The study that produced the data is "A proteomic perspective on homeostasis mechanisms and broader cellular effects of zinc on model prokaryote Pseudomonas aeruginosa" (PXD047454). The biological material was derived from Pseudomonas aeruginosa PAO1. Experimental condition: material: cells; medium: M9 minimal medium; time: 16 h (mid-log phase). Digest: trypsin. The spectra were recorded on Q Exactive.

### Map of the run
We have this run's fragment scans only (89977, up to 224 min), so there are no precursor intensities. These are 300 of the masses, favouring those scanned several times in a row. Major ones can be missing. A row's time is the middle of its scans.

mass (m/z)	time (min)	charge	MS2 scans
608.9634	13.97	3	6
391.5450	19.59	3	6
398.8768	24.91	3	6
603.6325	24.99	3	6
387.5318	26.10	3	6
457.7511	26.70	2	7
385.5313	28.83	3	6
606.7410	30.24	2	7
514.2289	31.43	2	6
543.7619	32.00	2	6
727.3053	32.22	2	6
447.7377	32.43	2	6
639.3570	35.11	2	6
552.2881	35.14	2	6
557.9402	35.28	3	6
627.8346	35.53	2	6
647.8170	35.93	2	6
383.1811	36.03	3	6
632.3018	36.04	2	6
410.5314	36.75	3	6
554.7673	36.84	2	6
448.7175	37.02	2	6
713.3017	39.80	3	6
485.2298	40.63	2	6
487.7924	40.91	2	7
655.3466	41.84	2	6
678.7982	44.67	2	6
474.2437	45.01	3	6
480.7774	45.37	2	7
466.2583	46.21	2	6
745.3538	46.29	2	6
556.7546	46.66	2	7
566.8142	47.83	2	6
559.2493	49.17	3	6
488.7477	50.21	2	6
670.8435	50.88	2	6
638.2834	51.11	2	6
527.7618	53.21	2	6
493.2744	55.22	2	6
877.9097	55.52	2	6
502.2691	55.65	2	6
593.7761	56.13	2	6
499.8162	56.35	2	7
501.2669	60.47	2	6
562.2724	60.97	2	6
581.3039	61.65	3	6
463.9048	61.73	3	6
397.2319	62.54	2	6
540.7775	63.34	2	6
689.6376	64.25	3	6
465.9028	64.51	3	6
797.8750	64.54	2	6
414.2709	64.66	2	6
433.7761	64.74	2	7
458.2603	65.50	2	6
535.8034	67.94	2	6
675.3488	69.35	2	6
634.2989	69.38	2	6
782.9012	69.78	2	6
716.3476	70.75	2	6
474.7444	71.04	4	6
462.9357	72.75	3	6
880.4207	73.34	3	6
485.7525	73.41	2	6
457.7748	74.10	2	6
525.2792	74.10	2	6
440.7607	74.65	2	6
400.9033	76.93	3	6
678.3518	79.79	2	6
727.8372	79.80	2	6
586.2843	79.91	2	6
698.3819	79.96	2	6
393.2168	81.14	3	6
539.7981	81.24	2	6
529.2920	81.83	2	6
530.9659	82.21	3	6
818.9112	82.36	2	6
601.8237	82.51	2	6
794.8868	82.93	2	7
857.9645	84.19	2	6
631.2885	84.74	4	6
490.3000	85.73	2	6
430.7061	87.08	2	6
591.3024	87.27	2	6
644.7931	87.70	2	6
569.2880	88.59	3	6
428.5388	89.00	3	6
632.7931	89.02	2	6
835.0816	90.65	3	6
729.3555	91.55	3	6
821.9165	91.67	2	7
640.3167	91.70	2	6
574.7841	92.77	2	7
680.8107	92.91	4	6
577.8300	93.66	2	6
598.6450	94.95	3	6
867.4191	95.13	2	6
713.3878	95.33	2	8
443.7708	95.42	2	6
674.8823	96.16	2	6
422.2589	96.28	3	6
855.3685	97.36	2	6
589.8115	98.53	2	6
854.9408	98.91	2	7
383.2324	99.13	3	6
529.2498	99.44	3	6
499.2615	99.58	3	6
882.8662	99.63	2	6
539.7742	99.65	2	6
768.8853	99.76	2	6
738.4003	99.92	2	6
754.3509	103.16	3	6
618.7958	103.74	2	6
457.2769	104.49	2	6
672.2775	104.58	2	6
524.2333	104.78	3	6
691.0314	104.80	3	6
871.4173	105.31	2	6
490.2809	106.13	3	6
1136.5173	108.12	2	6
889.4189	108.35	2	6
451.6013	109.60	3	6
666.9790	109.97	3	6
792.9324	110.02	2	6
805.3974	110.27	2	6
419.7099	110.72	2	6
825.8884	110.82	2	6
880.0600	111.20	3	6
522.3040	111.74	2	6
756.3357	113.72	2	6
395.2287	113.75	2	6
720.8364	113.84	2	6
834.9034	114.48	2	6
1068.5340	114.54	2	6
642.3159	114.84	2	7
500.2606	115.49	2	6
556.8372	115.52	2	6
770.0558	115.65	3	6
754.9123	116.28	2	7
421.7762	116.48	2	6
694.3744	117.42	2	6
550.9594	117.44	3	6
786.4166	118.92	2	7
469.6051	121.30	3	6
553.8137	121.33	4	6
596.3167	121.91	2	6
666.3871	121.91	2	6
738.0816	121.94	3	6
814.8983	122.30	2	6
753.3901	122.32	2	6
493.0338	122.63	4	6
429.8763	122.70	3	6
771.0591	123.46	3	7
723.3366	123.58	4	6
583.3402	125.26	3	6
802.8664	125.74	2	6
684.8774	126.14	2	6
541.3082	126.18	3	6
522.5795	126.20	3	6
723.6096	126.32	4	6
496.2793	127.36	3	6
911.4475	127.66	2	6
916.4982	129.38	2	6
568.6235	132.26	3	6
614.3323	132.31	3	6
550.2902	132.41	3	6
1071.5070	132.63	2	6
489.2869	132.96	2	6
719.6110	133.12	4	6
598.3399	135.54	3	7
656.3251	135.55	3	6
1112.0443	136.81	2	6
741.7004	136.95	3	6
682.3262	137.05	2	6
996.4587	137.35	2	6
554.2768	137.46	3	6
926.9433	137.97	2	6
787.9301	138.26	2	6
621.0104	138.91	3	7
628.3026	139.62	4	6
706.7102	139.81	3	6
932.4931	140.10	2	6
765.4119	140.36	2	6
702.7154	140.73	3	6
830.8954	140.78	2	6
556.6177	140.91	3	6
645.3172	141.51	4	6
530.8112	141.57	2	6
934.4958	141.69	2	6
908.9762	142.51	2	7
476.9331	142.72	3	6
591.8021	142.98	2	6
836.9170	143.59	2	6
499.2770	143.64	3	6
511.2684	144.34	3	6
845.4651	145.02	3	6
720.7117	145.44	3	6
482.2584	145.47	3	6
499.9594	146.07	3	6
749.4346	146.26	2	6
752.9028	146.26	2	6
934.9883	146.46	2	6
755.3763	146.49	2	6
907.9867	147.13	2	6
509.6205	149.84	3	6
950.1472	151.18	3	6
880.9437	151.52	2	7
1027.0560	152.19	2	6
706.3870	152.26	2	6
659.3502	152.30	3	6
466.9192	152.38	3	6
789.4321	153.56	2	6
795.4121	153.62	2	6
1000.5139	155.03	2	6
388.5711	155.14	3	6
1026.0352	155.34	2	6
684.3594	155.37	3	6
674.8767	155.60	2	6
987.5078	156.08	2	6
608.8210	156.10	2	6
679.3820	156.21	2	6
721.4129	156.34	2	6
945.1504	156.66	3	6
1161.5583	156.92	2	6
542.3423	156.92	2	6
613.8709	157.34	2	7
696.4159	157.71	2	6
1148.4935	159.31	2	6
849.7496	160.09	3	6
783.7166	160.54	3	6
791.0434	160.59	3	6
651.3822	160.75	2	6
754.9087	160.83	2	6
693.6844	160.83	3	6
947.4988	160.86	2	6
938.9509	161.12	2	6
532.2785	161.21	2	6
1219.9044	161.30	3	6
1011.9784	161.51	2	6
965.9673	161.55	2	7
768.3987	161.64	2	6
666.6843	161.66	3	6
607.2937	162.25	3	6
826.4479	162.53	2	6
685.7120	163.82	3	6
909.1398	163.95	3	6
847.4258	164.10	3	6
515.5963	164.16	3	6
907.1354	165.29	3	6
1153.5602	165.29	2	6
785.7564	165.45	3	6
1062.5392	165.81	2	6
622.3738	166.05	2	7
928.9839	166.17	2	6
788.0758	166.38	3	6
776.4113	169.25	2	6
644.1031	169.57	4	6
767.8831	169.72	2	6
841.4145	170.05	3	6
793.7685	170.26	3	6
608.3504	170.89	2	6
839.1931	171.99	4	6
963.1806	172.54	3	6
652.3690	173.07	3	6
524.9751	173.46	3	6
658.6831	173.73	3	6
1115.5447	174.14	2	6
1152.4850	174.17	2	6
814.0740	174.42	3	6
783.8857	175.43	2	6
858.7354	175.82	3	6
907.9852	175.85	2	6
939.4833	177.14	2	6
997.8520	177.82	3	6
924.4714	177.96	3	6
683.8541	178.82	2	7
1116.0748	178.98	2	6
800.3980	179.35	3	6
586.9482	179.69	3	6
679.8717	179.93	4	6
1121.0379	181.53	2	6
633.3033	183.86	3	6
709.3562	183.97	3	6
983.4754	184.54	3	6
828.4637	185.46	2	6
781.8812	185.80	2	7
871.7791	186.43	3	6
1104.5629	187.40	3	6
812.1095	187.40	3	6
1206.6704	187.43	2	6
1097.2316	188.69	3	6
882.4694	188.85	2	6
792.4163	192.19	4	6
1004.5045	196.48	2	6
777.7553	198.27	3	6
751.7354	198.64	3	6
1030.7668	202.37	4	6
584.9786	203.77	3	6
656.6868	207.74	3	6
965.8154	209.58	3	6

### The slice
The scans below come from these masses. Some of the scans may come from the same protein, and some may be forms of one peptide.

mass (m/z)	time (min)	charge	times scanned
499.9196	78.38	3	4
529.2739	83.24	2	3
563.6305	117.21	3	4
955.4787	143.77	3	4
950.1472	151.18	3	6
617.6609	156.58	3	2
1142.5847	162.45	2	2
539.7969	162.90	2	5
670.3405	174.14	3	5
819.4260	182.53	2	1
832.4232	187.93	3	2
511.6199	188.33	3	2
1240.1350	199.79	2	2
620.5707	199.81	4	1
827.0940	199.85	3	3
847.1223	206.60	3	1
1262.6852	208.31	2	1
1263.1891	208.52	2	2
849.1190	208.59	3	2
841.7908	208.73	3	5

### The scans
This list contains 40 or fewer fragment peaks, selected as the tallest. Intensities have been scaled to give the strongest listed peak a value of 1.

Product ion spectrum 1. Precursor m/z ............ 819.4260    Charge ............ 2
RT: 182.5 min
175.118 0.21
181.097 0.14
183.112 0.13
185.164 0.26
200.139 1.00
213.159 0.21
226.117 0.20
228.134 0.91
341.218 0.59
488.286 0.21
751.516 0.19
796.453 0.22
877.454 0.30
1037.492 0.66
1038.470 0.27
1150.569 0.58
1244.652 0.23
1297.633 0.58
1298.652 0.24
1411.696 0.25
Peaks accounted for: 175.12 = y1, 877.45 = y9, 1037.49 = y10, 1150.57 = y11, 1297.63 = y12, 228.13 = b2, 341.22 = b3, 488.29 = b4, 200.14 = a2
Plausible peptides:
  NILFIC[Carbamidomethyl]GGAFAGLER (0.90)
From: ATP-dependent Clp protease ATP-binding subunit ClpX (clpX, Q9I2U0)

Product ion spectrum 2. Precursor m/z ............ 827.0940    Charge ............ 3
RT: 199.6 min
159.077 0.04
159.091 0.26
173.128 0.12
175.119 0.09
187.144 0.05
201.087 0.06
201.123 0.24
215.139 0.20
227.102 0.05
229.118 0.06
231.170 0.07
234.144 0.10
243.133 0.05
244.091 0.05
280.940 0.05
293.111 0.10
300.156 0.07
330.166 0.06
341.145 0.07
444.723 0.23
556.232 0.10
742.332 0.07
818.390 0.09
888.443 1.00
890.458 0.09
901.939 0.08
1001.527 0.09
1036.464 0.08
Peaks accounted for: 234.14 = y2, 888.44 = y8, 444.72 = y8++, 1001.53 = y9, 201.12 = b2, 173.13 = a2, 215.14 = internal LE-CO, 229.12 = internal LD, 243.13 = internal LE, 244.09 = internal QD, 293.11 = internal YE, 300.16 = internal LEG, 330.17 = internal LDT, 556.23 = internal PSQQD
Plausible peptides:
  SILEGILLDTMYEIPSQQDVSK (0.60)
  anything else (0.40)
From: ATP-dependent Clp protease ATP-binding subunit ClpX (clpX, Q9I2U0), if the peptide is right

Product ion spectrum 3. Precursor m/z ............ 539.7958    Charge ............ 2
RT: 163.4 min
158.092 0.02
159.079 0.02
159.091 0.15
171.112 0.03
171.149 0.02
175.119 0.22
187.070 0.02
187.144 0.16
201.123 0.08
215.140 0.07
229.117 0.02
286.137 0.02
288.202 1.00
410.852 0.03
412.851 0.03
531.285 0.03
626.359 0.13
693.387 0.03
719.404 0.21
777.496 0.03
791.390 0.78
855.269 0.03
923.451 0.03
Peaks accounted for: 175.12 = y1, 288.20 = y2, 187.07 = b2, 286.14 = b3, 791.39 = b7, 158.09 = y1-NH3, 159.08 = a2, 531.29 = precursor-NH3++
Plausible peptides:
  ADVFMRAIR (0.35)
  anything else (0.65)
From: Putative polyketide synthase (CP57, Q6X3N0), if the peptide is right

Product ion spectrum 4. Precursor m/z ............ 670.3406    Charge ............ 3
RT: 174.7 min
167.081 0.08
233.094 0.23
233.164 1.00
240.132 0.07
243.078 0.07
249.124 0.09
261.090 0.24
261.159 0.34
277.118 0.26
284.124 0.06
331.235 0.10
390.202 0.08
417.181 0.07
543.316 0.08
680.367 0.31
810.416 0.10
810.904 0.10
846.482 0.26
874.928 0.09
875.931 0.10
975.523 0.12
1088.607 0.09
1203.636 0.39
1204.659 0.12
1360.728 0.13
Peaks accounted for: 331.24 = y3, 543.32 = y5, 846.48 = y7, 975.52 = y8, 1088.61 = y9, 1203.64 = y10, 680.37 = y12++, 874.93 = y15++, 261.16 = b2, 390.20 = b3, 233.16 = a2, 233.09 = internal EM-CO, 243.08 = internal EM-H2O, 249.12 = internal FE-CO, 261.09 = internal EM, 277.12 = internal FE, 284.12 = internal PDA, 417.18 = internal MEGV
Plausible peptides:
  LFEMEGVDLEFRPDALK (0.99)
From: ATP-dependent Clp protease ATP-binding subunit ClpX (clpX, Q9I2U0)

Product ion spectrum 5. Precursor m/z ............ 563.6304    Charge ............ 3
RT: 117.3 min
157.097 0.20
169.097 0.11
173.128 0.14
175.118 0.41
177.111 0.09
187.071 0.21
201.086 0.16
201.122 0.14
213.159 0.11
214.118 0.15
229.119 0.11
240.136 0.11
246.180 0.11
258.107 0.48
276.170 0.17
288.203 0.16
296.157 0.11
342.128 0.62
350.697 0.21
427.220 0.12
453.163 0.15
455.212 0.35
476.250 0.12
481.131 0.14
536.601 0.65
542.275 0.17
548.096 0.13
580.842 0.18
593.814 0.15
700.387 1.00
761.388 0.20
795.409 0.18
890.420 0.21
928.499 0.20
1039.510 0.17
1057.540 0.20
Peaks accounted for: 246.18 = y2, 700.39 = y6, 350.70 = y6++, 928.50 = y8, 1057.54 = y9, 795.41 = y14++, 157.10 = b2, 761.39 = b7, 258.11 = internal GEA, 342.13 = internal PED, 455.21 = internal EVEP, 476.25 = internal EAFK
Plausible peptides:
  VGEAFKEVEPEDLVK (0.90)
From: ATP-dependent Clp protease ATP-binding subunit ClpX (clpX, Q9I2U0)

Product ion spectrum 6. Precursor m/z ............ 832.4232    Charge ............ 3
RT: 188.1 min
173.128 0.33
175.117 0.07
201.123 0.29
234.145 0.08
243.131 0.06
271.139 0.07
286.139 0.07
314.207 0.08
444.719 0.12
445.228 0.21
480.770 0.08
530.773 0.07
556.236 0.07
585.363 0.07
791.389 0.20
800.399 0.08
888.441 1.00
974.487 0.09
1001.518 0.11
Peaks accounted for: 234.15 = y2, 791.39 = y7, 888.44 = y8, 444.72 = y8++, 1001.52 = y9, 201.12 = b2, 314.21 = b3, 173.13 = a2, 243.13 = internal LE, 556.24 = internal PSQQD
Plausible peptides:
  SILEGILLDTM[Oxidation]YEIPSQQDVSK (0.90)
From: ATP-dependent Clp protease ATP-binding subunit ClpX (clpX, Q9I2U0)

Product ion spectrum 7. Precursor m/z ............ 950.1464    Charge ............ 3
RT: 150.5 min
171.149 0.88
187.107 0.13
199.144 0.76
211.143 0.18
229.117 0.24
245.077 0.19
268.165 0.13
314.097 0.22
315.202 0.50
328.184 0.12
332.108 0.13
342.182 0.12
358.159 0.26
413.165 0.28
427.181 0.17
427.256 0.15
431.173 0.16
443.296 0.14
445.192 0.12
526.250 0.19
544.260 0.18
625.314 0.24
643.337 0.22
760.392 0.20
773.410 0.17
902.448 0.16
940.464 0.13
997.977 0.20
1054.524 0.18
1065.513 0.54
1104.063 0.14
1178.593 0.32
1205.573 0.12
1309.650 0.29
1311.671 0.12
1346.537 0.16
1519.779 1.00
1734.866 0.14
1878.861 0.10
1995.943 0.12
Peaks accounted for: 315.20 = y3, 443.30 = y4, 773.41 = y7, 902.45 = y8, 1065.51 = y9, 1178.59 = y10, 1309.65 = y11, 1519.78 = y13, 760.39 = y13++, 1734.87 = y15, 199.14 = b2, 427.26 = b4, 643.34 = b6, 625.31 = b6-H2O, 171.15 = a2, 187.11 = internal SV, 211.14 = internal PL, 229.12 = internal ID, 245.08 = internal DE, 314.10 = internal DES-H2O, 328.18 = internal VID, 332.11 = internal DES, 342.18 = internal PLM, 358.16 = internal IDE, 431.17 = internal DESV, 445.19 = internal IDES
Plausible peptides:
  VVIDESVIDGSSQPLMIYENSEKPAK (0.90)
From: ATP-dependent Clp protease ATP-binding subunit ClpX (clpX, Q9I2U0)

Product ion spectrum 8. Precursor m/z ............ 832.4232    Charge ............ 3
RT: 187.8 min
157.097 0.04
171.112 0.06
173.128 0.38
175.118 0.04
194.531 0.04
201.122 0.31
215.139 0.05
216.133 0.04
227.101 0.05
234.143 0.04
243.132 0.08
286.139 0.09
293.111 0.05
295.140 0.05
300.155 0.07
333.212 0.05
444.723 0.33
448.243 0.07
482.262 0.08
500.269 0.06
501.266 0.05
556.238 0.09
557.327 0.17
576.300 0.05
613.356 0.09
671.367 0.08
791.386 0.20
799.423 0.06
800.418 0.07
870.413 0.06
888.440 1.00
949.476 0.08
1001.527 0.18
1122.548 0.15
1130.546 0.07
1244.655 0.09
Same precursor as scan 6 and at about the same time. The peaks in common include that scan's b2, y2, y7, y8, y8++ and y9.
Peaks accounted for: 234.14 = y2, 333.21 = y3, 448.24 = y4, 576.30 = y5, 791.39 = y7, 888.44 = y8, 444.72 = y8++, 1001.53 = y9, 501.27 = y9++, 201.12 = b2, 500.27 = b5, 613.36 = b6, 216.13 = y2-H2O, 482.26 = b5-H2O, 173.13 = a2, 171.11 = internal GI, 215.14 = internal LE-CO, 243.13 = internal LE, 293.11 = internal YE, 300.16 = internal LEG, 556.24 = internal PSQQD
Plausible peptides:
  SILEGILLDTM[Oxidation]YEIPSQQDVSK (0.90)
From: ATP-dependent Clp protease ATP-binding subunit ClpX (clpX, Q9I2U0)

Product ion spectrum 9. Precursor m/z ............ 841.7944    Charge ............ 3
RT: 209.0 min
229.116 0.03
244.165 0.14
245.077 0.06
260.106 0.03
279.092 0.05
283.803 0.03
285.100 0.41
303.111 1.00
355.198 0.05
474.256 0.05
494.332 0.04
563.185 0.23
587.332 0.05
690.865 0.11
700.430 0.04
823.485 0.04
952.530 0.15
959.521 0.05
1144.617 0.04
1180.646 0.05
Peaks accounted for: 244.17 = y2, 474.26 = y4, 587.33 = y5, 700.43 = y6, 959.52 = y8, 494.33 = b5, 823.49 = b8, 952.53 = b9, 1180.65 = b11, 355.20 = y3-H2O, 229.12 = y4-NH3++
Plausible peptides:
  LPVIATLDELDEAALMQILTEPK (0.90)
From: ATP-dependent Clp protease ATP-binding subunit ClpX (clpX, Q9I2U0)

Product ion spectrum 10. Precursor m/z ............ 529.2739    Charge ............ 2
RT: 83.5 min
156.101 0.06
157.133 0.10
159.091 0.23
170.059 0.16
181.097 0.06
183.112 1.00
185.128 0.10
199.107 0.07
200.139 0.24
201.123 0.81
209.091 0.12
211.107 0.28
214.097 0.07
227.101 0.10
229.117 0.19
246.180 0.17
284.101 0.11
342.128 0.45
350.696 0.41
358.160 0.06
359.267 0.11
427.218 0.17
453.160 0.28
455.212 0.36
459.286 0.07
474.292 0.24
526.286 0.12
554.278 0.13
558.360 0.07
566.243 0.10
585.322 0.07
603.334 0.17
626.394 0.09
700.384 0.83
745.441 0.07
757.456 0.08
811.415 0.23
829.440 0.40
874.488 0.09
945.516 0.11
Compared with scan 5, this peptide measures about 631.34 Da lighter. Recurring here: scan 5's y2, y6 and y6++.
Peaks accounted for: 246.18 = y2, 359.27 = y3, 474.29 = y4, 603.33 = y5, 700.38 = y6, 350.70 = y6++, 229.12 = b2, 358.16 = b3, 455.21 = b4, 585.32 = y5-H2O, 811.42 = y7-H2O, 211.11 = b2-H2O, 566.24 = b5-H2O, 201.12 = a2, 427.22 = a4, 199.11 = internal EP-CO, 209.09 = internal EP-H2O, 227.10 = internal EP, 342.13 = internal PED, 554.28 = internal PEDLV
Plausible peptides:
  EVEPEDLVK (0.99)
From: ATP-dependent Clp protease ATP-binding subunit ClpX (clpX, Q9I2U0)

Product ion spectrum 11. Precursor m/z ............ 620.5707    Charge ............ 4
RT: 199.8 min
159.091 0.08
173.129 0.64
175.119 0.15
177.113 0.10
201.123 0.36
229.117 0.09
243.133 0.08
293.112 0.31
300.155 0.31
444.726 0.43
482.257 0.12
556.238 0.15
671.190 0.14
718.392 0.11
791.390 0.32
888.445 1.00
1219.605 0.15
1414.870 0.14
Against scan 6, this peptide measures about 15.99 Da lighter. The peaks in common include that scan's b2, y7, y8 and y8++.
Peaks accounted for: 791.39 = y7, 888.45 = y8, 444.73 = y8++, 201.12 = b2, 482.26 = b5-H2O, 173.13 = a2, 229.12 = internal LD, 243.13 = internal LE, 293.11 = internal YE, 300.16 = internal LEG, 556.24 = internal PSQQD
Plausible peptides:
  SILEGILLDTMYEIPSQQDVSK (0.60)
  anything else (0.40)
From: ATP-dependent Clp protease ATP-binding subunit ClpX (clpX, Q9I2U0), if the peptide is right

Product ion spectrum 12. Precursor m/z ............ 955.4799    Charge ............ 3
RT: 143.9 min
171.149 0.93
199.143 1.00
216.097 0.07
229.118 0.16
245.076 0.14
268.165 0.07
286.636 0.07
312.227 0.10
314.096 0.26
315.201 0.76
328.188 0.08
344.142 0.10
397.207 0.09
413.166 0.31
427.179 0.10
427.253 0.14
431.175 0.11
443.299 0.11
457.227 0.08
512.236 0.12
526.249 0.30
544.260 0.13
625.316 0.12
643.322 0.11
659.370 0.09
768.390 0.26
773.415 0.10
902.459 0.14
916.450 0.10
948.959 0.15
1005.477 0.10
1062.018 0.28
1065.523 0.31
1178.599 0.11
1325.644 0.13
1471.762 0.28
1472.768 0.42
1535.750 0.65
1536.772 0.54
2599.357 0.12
Relative to scan 7, the neutral mass is about 16.00 Da heavier. The peaks in common include that scan's b4, b6, y3, y4, y7, y8, y9 and y10. Shifted by that mass, divided by the ion's charge: scan 7's y11 to 1325.64, y13 to 1535.75, y13++ to 768.39.
Peaks accounted for: 315.20 = y3, 443.30 = y4, 659.37 = y6, 773.42 = y7, 902.46 = y8, 1065.52 = y9, 1178.60 = y10, 1325.64 = y11, 1535.75 = y13, 768.39 = y13++, 1005.48 = y18++, 1062.02 = y19++, 199.14 = b2, 312.23 = b3, 427.25 = b4, 643.32 = b6, 625.32 = b6-H2O, 171.15 = a2, 216.10 = internal SQ, 229.12 = internal ID, 245.08 = internal DE, 328.19 = internal VID, 431.18 = internal DESV, 457.23 = internal VIDE
Plausible peptides:
  VVIDESVIDGSSQPLM[Oxidation]IYENSEKPAK (0.99)
From: ATP-dependent Clp protease ATP-binding subunit ClpX (clpX, Q9I2U0)

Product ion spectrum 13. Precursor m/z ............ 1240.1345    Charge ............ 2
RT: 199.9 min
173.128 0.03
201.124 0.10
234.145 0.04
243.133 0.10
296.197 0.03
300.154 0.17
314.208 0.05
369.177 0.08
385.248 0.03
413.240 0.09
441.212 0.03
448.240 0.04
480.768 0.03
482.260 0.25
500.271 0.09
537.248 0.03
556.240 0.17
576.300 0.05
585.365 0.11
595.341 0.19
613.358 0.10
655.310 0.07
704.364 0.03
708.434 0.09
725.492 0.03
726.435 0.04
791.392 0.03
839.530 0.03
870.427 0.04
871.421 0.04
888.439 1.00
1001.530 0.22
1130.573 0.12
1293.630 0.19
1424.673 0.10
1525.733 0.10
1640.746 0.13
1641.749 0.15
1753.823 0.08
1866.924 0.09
Against scan 6, the neutral mass is about 15.99 Da lighter. The peaks in common include scan 6's b2, b3, y2, y7, y8 and y9.
Peaks accounted for: 234.15 = y2, 448.24 = y4, 576.30 = y5, 704.36 = y6, 791.39 = y7, 888.44 = y8, 1001.53 = y9, 1130.57 = y10, 1293.63 = y11, 1424.67 = y12, 1525.73 = y13, 1640.75 = y14, 1753.82 = y15, 1866.92 = y16, 201.12 = b2, 314.21 = b3, 500.27 = b5, 613.36 = b6, 726.44 = b7, 839.53 = b8, 870.43 = y8-H2O, 871.42 = y8-NH3, 296.20 = b3-H2O, 482.26 = b5-H2O, 595.34 = b6-H2O, 708.43 = b7-H2O, 173.13 = a2, 585.37 = a6, 243.13 = internal LE, 300.15 = internal LEG, 413.24 = internal ILEG, 441.21 = internal PSQQ, 556.24 = internal PSQQD, 1641.75 = y14 isotope
Plausible peptides:
  SILEGILLDTMYEIPSQQDVSK (0.99)
From: ATP-dependent Clp protease ATP-binding subunit ClpX (clpX, Q9I2U0)

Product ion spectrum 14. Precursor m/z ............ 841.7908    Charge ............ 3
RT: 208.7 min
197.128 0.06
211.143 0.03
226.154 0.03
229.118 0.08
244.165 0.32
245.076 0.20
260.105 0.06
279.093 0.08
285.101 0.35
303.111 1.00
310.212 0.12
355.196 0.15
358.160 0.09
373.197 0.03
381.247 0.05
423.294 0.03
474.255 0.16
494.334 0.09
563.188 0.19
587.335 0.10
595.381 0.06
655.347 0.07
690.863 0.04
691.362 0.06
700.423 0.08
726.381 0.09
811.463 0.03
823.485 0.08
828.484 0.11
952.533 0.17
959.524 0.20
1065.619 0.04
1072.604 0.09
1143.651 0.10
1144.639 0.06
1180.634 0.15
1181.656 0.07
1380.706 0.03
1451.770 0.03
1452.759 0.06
The same precursor as scan 9 and at about the same time. Shared peaks include scan 9's b8, b9, b11, y2, y4, y5, y6 and y8.
Peaks accounted for: 244.17 = y2, 474.26 = y4, 587.34 = y5, 700.42 = y6, 828.48 = y7, 959.52 = y8, 1072.60 = y9, 1143.65 = y10, 211.14 = b2, 310.21 = b3, 423.29 = b4, 494.33 = b5, 595.38 = b6, 823.49 = b8, 952.53 = b9, 1065.62 = b10, 1180.63 = b11, 1380.71 = b13, 1451.77 = b14, 226.15 = y2-H2O, 355.20 = y3-H2O, 229.12 = y4-NH3++, 811.46 = y7-NH3, 197.13 = internal PV, 245.08 = internal DE, 260.11 = internal MQ, 358.16 = internal LDE, 381.25 = internal PVIA
Plausible peptides:
  LPVIATLDELDEAALMQILTEPK (0.99)
From: ATP-dependent Clp protease ATP-binding subunit ClpX (clpX, Q9I2U0)

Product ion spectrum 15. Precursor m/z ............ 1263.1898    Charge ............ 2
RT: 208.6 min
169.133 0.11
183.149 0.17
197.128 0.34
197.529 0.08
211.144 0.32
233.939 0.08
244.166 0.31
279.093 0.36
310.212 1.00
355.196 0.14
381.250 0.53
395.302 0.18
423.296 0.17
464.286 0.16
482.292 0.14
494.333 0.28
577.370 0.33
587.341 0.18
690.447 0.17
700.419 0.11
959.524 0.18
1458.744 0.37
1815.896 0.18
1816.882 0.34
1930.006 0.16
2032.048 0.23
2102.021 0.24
Peaks accounted for: 244.17 = y2, 587.34 = y5, 700.42 = y6, 959.52 = y8, 1458.74 = y13, 1815.90 = y16, 211.14 = b2, 310.21 = b3, 423.30 = b4, 494.33 = b5, 355.20 = y3-H2O, 577.37 = b6-H2O, 690.45 = b7-H2O, 183.15 = a2, 395.30 = a4, 169.13 = internal PV-CO, 197.13 = internal PV, 381.25 = internal PVIA
Plausible peptides:
  LPVIATLDELDEAALMQILTEPK at M+2 (0.90)
From: ATP-dependent Clp protease ATP-binding subunit ClpX (clpX, Q9I2U0)

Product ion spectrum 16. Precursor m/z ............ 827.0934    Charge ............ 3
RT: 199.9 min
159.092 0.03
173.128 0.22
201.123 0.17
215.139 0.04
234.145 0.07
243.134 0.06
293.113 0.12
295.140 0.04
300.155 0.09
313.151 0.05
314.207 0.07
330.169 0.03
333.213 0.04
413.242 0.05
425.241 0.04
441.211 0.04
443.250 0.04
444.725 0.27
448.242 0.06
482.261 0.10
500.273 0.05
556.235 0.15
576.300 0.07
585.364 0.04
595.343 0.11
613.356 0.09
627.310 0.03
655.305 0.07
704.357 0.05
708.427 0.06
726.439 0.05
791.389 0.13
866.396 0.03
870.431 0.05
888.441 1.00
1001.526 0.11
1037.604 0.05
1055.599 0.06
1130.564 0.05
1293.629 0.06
Same neutral mass as scan 13, in a different charge state and at about the same time. Shared peaks include scan 13's y4, y5, y6, y7, y8, y9, y10 and y11.
Peaks accounted for: 234.15 = y2, 333.21 = y3, 448.24 = y4, 576.30 = y5, 704.36 = y6, 791.39 = y7, 888.44 = y8, 444.73 = y8++, 1001.53 = y9, 1130.56 = y10, 1293.63 = y11, 201.12 = b2, 314.21 = b3, 443.25 = b4, 500.27 = b5, 613.36 = b6, 726.44 = b7, 1055.60 = b10, 870.43 = y8-H2O, 425.24 = b4-H2O, 482.26 = b5-H2O, 595.34 = b6-H2O, 708.43 = b7-H2O, 173.13 = a2, 585.36 = a6, 215.14 = internal LE-CO, 243.13 = internal LE, 293.11 = internal YE, 295.14 = internal PSQ-H2O, 300.16 = internal LEG, 313.15 = internal PSQ, 413.24 = internal ILEG, 441.21 = internal PSQQ, 556.24 = internal PSQQD, 655.31 = internal PSQQDV
Plausible peptides:
  SILEGILLDTMYEIPSQQDVSK (0.99)
From: ATP-dependent Clp protease ATP-binding subunit ClpX (clpX, Q9I2U0)

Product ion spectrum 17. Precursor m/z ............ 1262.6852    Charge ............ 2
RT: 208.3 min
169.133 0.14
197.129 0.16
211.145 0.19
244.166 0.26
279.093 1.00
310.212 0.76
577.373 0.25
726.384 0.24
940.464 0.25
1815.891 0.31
Peaks accounted for: 244.17 = y2, 1815.89 = y16, 211.15 = b2, 310.21 = b3, 577.37 = b6-H2O, 169.13 = internal PV-CO, 197.13 = internal PV
Plausible peptides:
  LPVIATLDELDEAALMQILTEPK at M+1 (0.60)
  anything else (0.40)
From: ATP-dependent Clp protease ATP-binding subunit ClpX (clpX, Q9I2U0), if the peptide is right

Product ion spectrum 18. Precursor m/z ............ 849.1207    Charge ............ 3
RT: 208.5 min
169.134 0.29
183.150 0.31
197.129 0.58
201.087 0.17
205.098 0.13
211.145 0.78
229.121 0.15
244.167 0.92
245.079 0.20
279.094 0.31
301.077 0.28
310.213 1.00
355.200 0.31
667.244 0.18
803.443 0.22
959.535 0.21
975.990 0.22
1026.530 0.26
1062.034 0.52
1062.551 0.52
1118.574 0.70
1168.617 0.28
Peaks accounted for: 244.17 = y2, 959.54 = y8, 975.99 = y17++, 1062.03 = y19++, 1118.57 = y20++, 211.15 = b2, 310.21 = b3, 355.20 = y3-H2O, 229.12 = y4-NH3++, 183.15 = a2, 169.13 = internal PV-CO, 197.13 = internal PV, 201.09 = internal EA, 245.08 = internal DE
Plausible peptides:
  LPVIATLDELDEAALMQILTEPK, carrying a sodium ion in place of a proton (+21.982 Da) at an undetermined site (0.40)
  anything else (0.60)
From: ATP-dependent Clp protease ATP-binding subunit ClpX (clpX, Q9I2U0), if the peptide is right

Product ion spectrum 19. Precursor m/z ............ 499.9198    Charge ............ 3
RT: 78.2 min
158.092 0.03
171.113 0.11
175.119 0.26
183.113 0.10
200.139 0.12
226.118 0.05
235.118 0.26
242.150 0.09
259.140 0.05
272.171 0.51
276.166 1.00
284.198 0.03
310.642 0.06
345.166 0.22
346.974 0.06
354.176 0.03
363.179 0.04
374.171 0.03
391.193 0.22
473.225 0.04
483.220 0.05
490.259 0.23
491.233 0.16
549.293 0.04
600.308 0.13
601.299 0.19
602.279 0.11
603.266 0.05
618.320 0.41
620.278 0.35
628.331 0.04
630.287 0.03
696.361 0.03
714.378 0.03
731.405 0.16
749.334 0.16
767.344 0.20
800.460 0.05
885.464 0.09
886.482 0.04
Peaks accounted for: 175.12 = y1, 276.17 = y2, 391.19 = y3, 490.26 = y4, 618.32 = y5, 731.41 = y6, 235.12 = b2, 363.18 = b3, 491.23 = b4, 620.28 = b5, 310.64 = b5++, 767.34 = b6, 158.09 = y1-NH3, 259.14 = y2-NH3, 374.17 = y3-NH3, 600.31 = y5-H2O, 601.30 = y5-NH3, 714.38 = y6-NH3, 345.17 = b3-H2O, 473.23 = b4-H2O, 749.33 = b6-H2O, 226.12 = internal PQ, 242.15 = internal LQ, 354.18 = internal PQQ, 483.22 = internal PQQE, 630.29 = internal PQQEF
Plausible peptides:
  HPQQEFLQVDTR (0.99)
From: ATP-dependent Clp protease ATP-binding subunit ClpX (clpX, Q9I2U0)

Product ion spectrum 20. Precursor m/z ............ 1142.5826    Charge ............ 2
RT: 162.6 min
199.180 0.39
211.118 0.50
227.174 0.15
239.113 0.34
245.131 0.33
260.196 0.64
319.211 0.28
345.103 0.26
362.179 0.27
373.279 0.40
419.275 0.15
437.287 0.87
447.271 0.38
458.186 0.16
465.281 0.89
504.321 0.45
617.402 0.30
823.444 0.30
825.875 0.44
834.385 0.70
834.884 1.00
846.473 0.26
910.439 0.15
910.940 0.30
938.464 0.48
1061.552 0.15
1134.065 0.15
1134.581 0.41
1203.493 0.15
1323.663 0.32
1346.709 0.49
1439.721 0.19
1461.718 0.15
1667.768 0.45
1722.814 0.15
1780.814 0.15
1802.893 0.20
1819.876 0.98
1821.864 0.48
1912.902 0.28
Peaks accounted for: nothing assigned
Plausible peptides: no confident match

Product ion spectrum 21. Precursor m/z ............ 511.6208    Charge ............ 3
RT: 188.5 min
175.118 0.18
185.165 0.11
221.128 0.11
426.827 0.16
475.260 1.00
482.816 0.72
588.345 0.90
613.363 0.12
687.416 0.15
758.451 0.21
Peaks accounted for: 175.12 = y1, 475.26 = y4, 588.35 = y5, 687.42 = y6, 758.45 = y7, 221.13 = a2
Plausible peptides:
  TFNEVALAVINSVR (0.90)
From: ADP-L-glycero-D-manno-heptose-6-epimerase (hldD, Q9HYQ8)

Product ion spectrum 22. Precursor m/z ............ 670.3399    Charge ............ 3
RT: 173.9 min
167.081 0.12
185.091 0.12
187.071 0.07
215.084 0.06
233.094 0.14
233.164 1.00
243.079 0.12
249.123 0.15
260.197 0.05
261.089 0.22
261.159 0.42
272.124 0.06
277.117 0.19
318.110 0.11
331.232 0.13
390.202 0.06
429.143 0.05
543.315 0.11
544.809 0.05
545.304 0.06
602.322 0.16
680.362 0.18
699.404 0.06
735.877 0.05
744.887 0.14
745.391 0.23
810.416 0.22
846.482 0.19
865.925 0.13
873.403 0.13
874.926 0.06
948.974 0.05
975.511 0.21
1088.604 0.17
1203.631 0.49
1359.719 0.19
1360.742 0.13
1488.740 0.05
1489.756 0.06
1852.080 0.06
The same precursor as scan 4. Recurring here: scan 4's y3, y5, y7, y8, y9, y10, y12++ and y15++.
Peaks accounted for: 260.20 = y2, 331.23 = y3, 543.32 = y5, 699.40 = y6, 846.48 = y7, 975.51 = y8, 1088.60 = y9, 544.81 = y9++, 1203.63 = y10, 602.32 = y10++, 1359.72 = y12, 680.36 = y12++, 1488.74 = y13, 744.89 = y13++, 810.42 = y14++, 874.93 = y15++, 261.16 = b2, 390.20 = b3, 735.88 = y13-H2O++, 865.93 = y15-H2O++, 233.16 = a2, 187.07 = internal EG, 233.09 = internal EM-CO, 243.08 = internal EM-H2O, 249.12 = internal FE-CO, 261.09 = internal EM, 272.12 = internal GVD, 277.12 = internal FE, 318.11 = internal MEG, 745.39 = y13++ isotope, 1489.76 = y13 isotope
Plausible peptides:
  LFEMEGVDLEFRPDALK (0.99)
From: ATP-dependent Clp protease ATP-binding subunit ClpX (clpX, Q9I2U0)

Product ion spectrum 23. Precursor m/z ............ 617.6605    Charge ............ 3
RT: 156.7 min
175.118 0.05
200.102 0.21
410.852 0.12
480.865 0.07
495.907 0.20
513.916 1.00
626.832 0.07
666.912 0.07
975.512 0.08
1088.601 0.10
Peaks accounted for: 175.12 = y1, 975.51 = y8, 1088.60 = y9, 200.10 = b2
Plausible peptides:
  AQMGIVYIDEIDKISR (0.90)
From: ATP-dependent Clp protease ATP-binding subunit ClpX (clpX, Q9I2U0)

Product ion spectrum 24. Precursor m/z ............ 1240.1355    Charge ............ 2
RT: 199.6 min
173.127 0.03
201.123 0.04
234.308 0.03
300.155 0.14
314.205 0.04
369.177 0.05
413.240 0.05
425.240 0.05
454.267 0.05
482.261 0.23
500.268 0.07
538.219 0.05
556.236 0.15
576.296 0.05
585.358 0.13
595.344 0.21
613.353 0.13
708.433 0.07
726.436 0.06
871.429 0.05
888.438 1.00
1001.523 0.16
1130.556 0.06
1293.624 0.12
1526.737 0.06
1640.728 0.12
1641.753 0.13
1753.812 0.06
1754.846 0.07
The same neutral mass as scan 16, at another charge and at about the same time. The peaks in common include that scan's b5, b6, b7, y5, y8, y9, y10 and y11.
Peaks accounted for: 576.30 = y5, 888.44 = y8, 1001.52 = y9, 1130.56 = y10, 1293.62 = y11, 1640.73 = y14, 1753.81 = y15, 201.12 = b2, 314.21 = b3, 500.27 = b5, 613.35 = b6, 726.44 = b7, 425.24 = b4-H2O, 482.26 = b5-H2O, 595.34 = b6-H2O, 708.43 = b7-H2O, 173.13 = a2, 585.36 = a6, 300.16 = internal LEG, 413.24 = internal ILEG, 556.24 = internal PSQQD
Plausible peptides:
  SILEGILLDTMYEIPSQQDVSK (0.99)
From: ATP-dependent Clp protease ATP-binding subunit ClpX (clpX, Q9I2U0)

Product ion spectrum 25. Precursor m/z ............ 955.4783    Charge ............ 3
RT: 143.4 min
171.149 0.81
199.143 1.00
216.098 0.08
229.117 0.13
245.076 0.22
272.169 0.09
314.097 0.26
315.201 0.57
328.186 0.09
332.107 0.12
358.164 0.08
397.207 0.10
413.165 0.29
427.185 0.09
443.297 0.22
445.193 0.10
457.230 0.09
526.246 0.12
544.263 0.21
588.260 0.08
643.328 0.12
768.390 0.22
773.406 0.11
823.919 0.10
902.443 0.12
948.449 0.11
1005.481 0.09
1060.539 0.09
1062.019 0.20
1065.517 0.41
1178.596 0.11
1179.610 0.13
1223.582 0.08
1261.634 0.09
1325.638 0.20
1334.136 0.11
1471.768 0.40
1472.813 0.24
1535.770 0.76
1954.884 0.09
The same precursor as scan 12. Shared peaks include that scan's y7, y9, y10, y11, y13, y13++, y18++ and y19++.
Peaks accounted for: 315.20 = y3, 443.30 = y4, 773.41 = y7, 1065.52 = y9, 1178.60 = y10, 1325.64 = y11, 1535.77 = y13, 768.39 = y13++, 1005.48 = y18++, 1062.02 = y19++, 199.14 = b2, 643.33 = b6, 1261.63 = y11-CH4SO, 1471.77 = y13-CH4SO, 171.15 = a2, 216.10 = internal SQ, 229.12 = internal ID, 245.08 = internal DE, 314.10 = internal DES-H2O, 328.19 = internal VID, 332.11 = internal DES, 445.19 = internal IDES, 457.23 = internal VIDE
Plausible peptides:
  VVIDESVIDGSSQPLM[Oxidation]IYENSEKPAK (0.90)
From: ATP-dependent Clp protease ATP-binding subunit ClpX (clpX, Q9I2U0)

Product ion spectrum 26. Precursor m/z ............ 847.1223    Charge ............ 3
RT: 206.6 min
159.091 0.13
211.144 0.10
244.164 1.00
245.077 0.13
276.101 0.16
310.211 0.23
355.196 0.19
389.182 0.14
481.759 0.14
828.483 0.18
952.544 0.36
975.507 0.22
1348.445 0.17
Against scan 9, this peptide measures about 15.98 Da heavier. Recurring here: that scan's b9 and y2. Shifted by that mass: scan 9's y8 to 975.51.
Peaks accounted for: 244.16 = y2, 828.48 = y7, 975.51 = y8, 211.14 = b2, 310.21 = b3, 952.54 = b9, 355.20 = y3-H2O, 245.08 = internal DE, 276.10 = internal M[Oxidation]Q, 389.18 = internal LM[Oxidation]Q
Plausible peptides:
  LPVIATLDELDEAALM[Oxidation]QILTEPK (0.90)
From: ATP-dependent Clp protease ATP-binding subunit ClpX (clpX, Q9I2U0)

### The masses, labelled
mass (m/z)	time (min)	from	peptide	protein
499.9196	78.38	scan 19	HPQQEFLQVDTR	clpX
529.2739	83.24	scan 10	EVEPEDLVK	clpX
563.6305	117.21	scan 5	VGEAFKEVEPEDLVK	clpX
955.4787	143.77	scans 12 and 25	VVIDESVIDGSSQPLM[Oxidation]IYENSEKPAK	clpX
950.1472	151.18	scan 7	VVIDESVIDGSSQPLMIYENSEKPAK	clpX
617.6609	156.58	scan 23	AQMGIVYIDEIDKISR	clpX
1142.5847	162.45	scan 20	unknown	-
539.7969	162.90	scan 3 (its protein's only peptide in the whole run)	ADVFMRAIR (only a guess)	CP57, if the peptide is right (rests on one peptide)
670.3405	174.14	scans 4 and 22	LFEMEGVDLEFRPDALK	clpX
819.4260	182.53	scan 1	NILFIC[Carbamidomethyl]GGAFAGLER	clpX
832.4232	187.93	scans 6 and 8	SILEGILLDTM[Oxidation]YEIPSQQDVSK	clpX
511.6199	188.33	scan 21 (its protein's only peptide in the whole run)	TFNEVALAVINSVR	hldD (rests on one peptide)
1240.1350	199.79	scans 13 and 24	SILEGILLDTMYEIPSQQDVSK	clpX
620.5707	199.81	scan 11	SILEGILLDTMYEIPSQQDVSK (uncertain)	clpX, if the peptide is right
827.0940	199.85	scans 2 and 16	SILEGILLDTMYEIPSQQDVSK	clpX
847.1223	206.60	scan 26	LPVIATLDELDEAALM[Oxidation]QILTEPK	clpX
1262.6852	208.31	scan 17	LPVIATLDELDEAALMQILTEPK at M+1 (uncertain)	clpX, if the peptide is right
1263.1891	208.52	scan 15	LPVIATLDELDEAALMQILTEPK at M+2	clpX
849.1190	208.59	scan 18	LPVIATLDELDEAALMQILTEPK with a sodium ion in place of a proton (+21.982 Da); the site is not settled (only a guess)	clpX, if the peptide is right
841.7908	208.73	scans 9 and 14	LPVIATLDELDEAALMQILTEPK	clpX

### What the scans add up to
- Scans 1, 4, 5, 6, 7, 8, 9, 10, 12, 13, 14, 15, 16, 19, 22, 23, 24, 25 and 26: 9 peptides of ATP-dependent Clp protease ATP-binding subunit ClpX (clpX, Q9I2U0). These scans cover residues 177-192, 231-257, 283-297, 308-330, 340-356 and 374-421 of its 426 residues. Scans 2, 11, 17 and 18 may belong here too.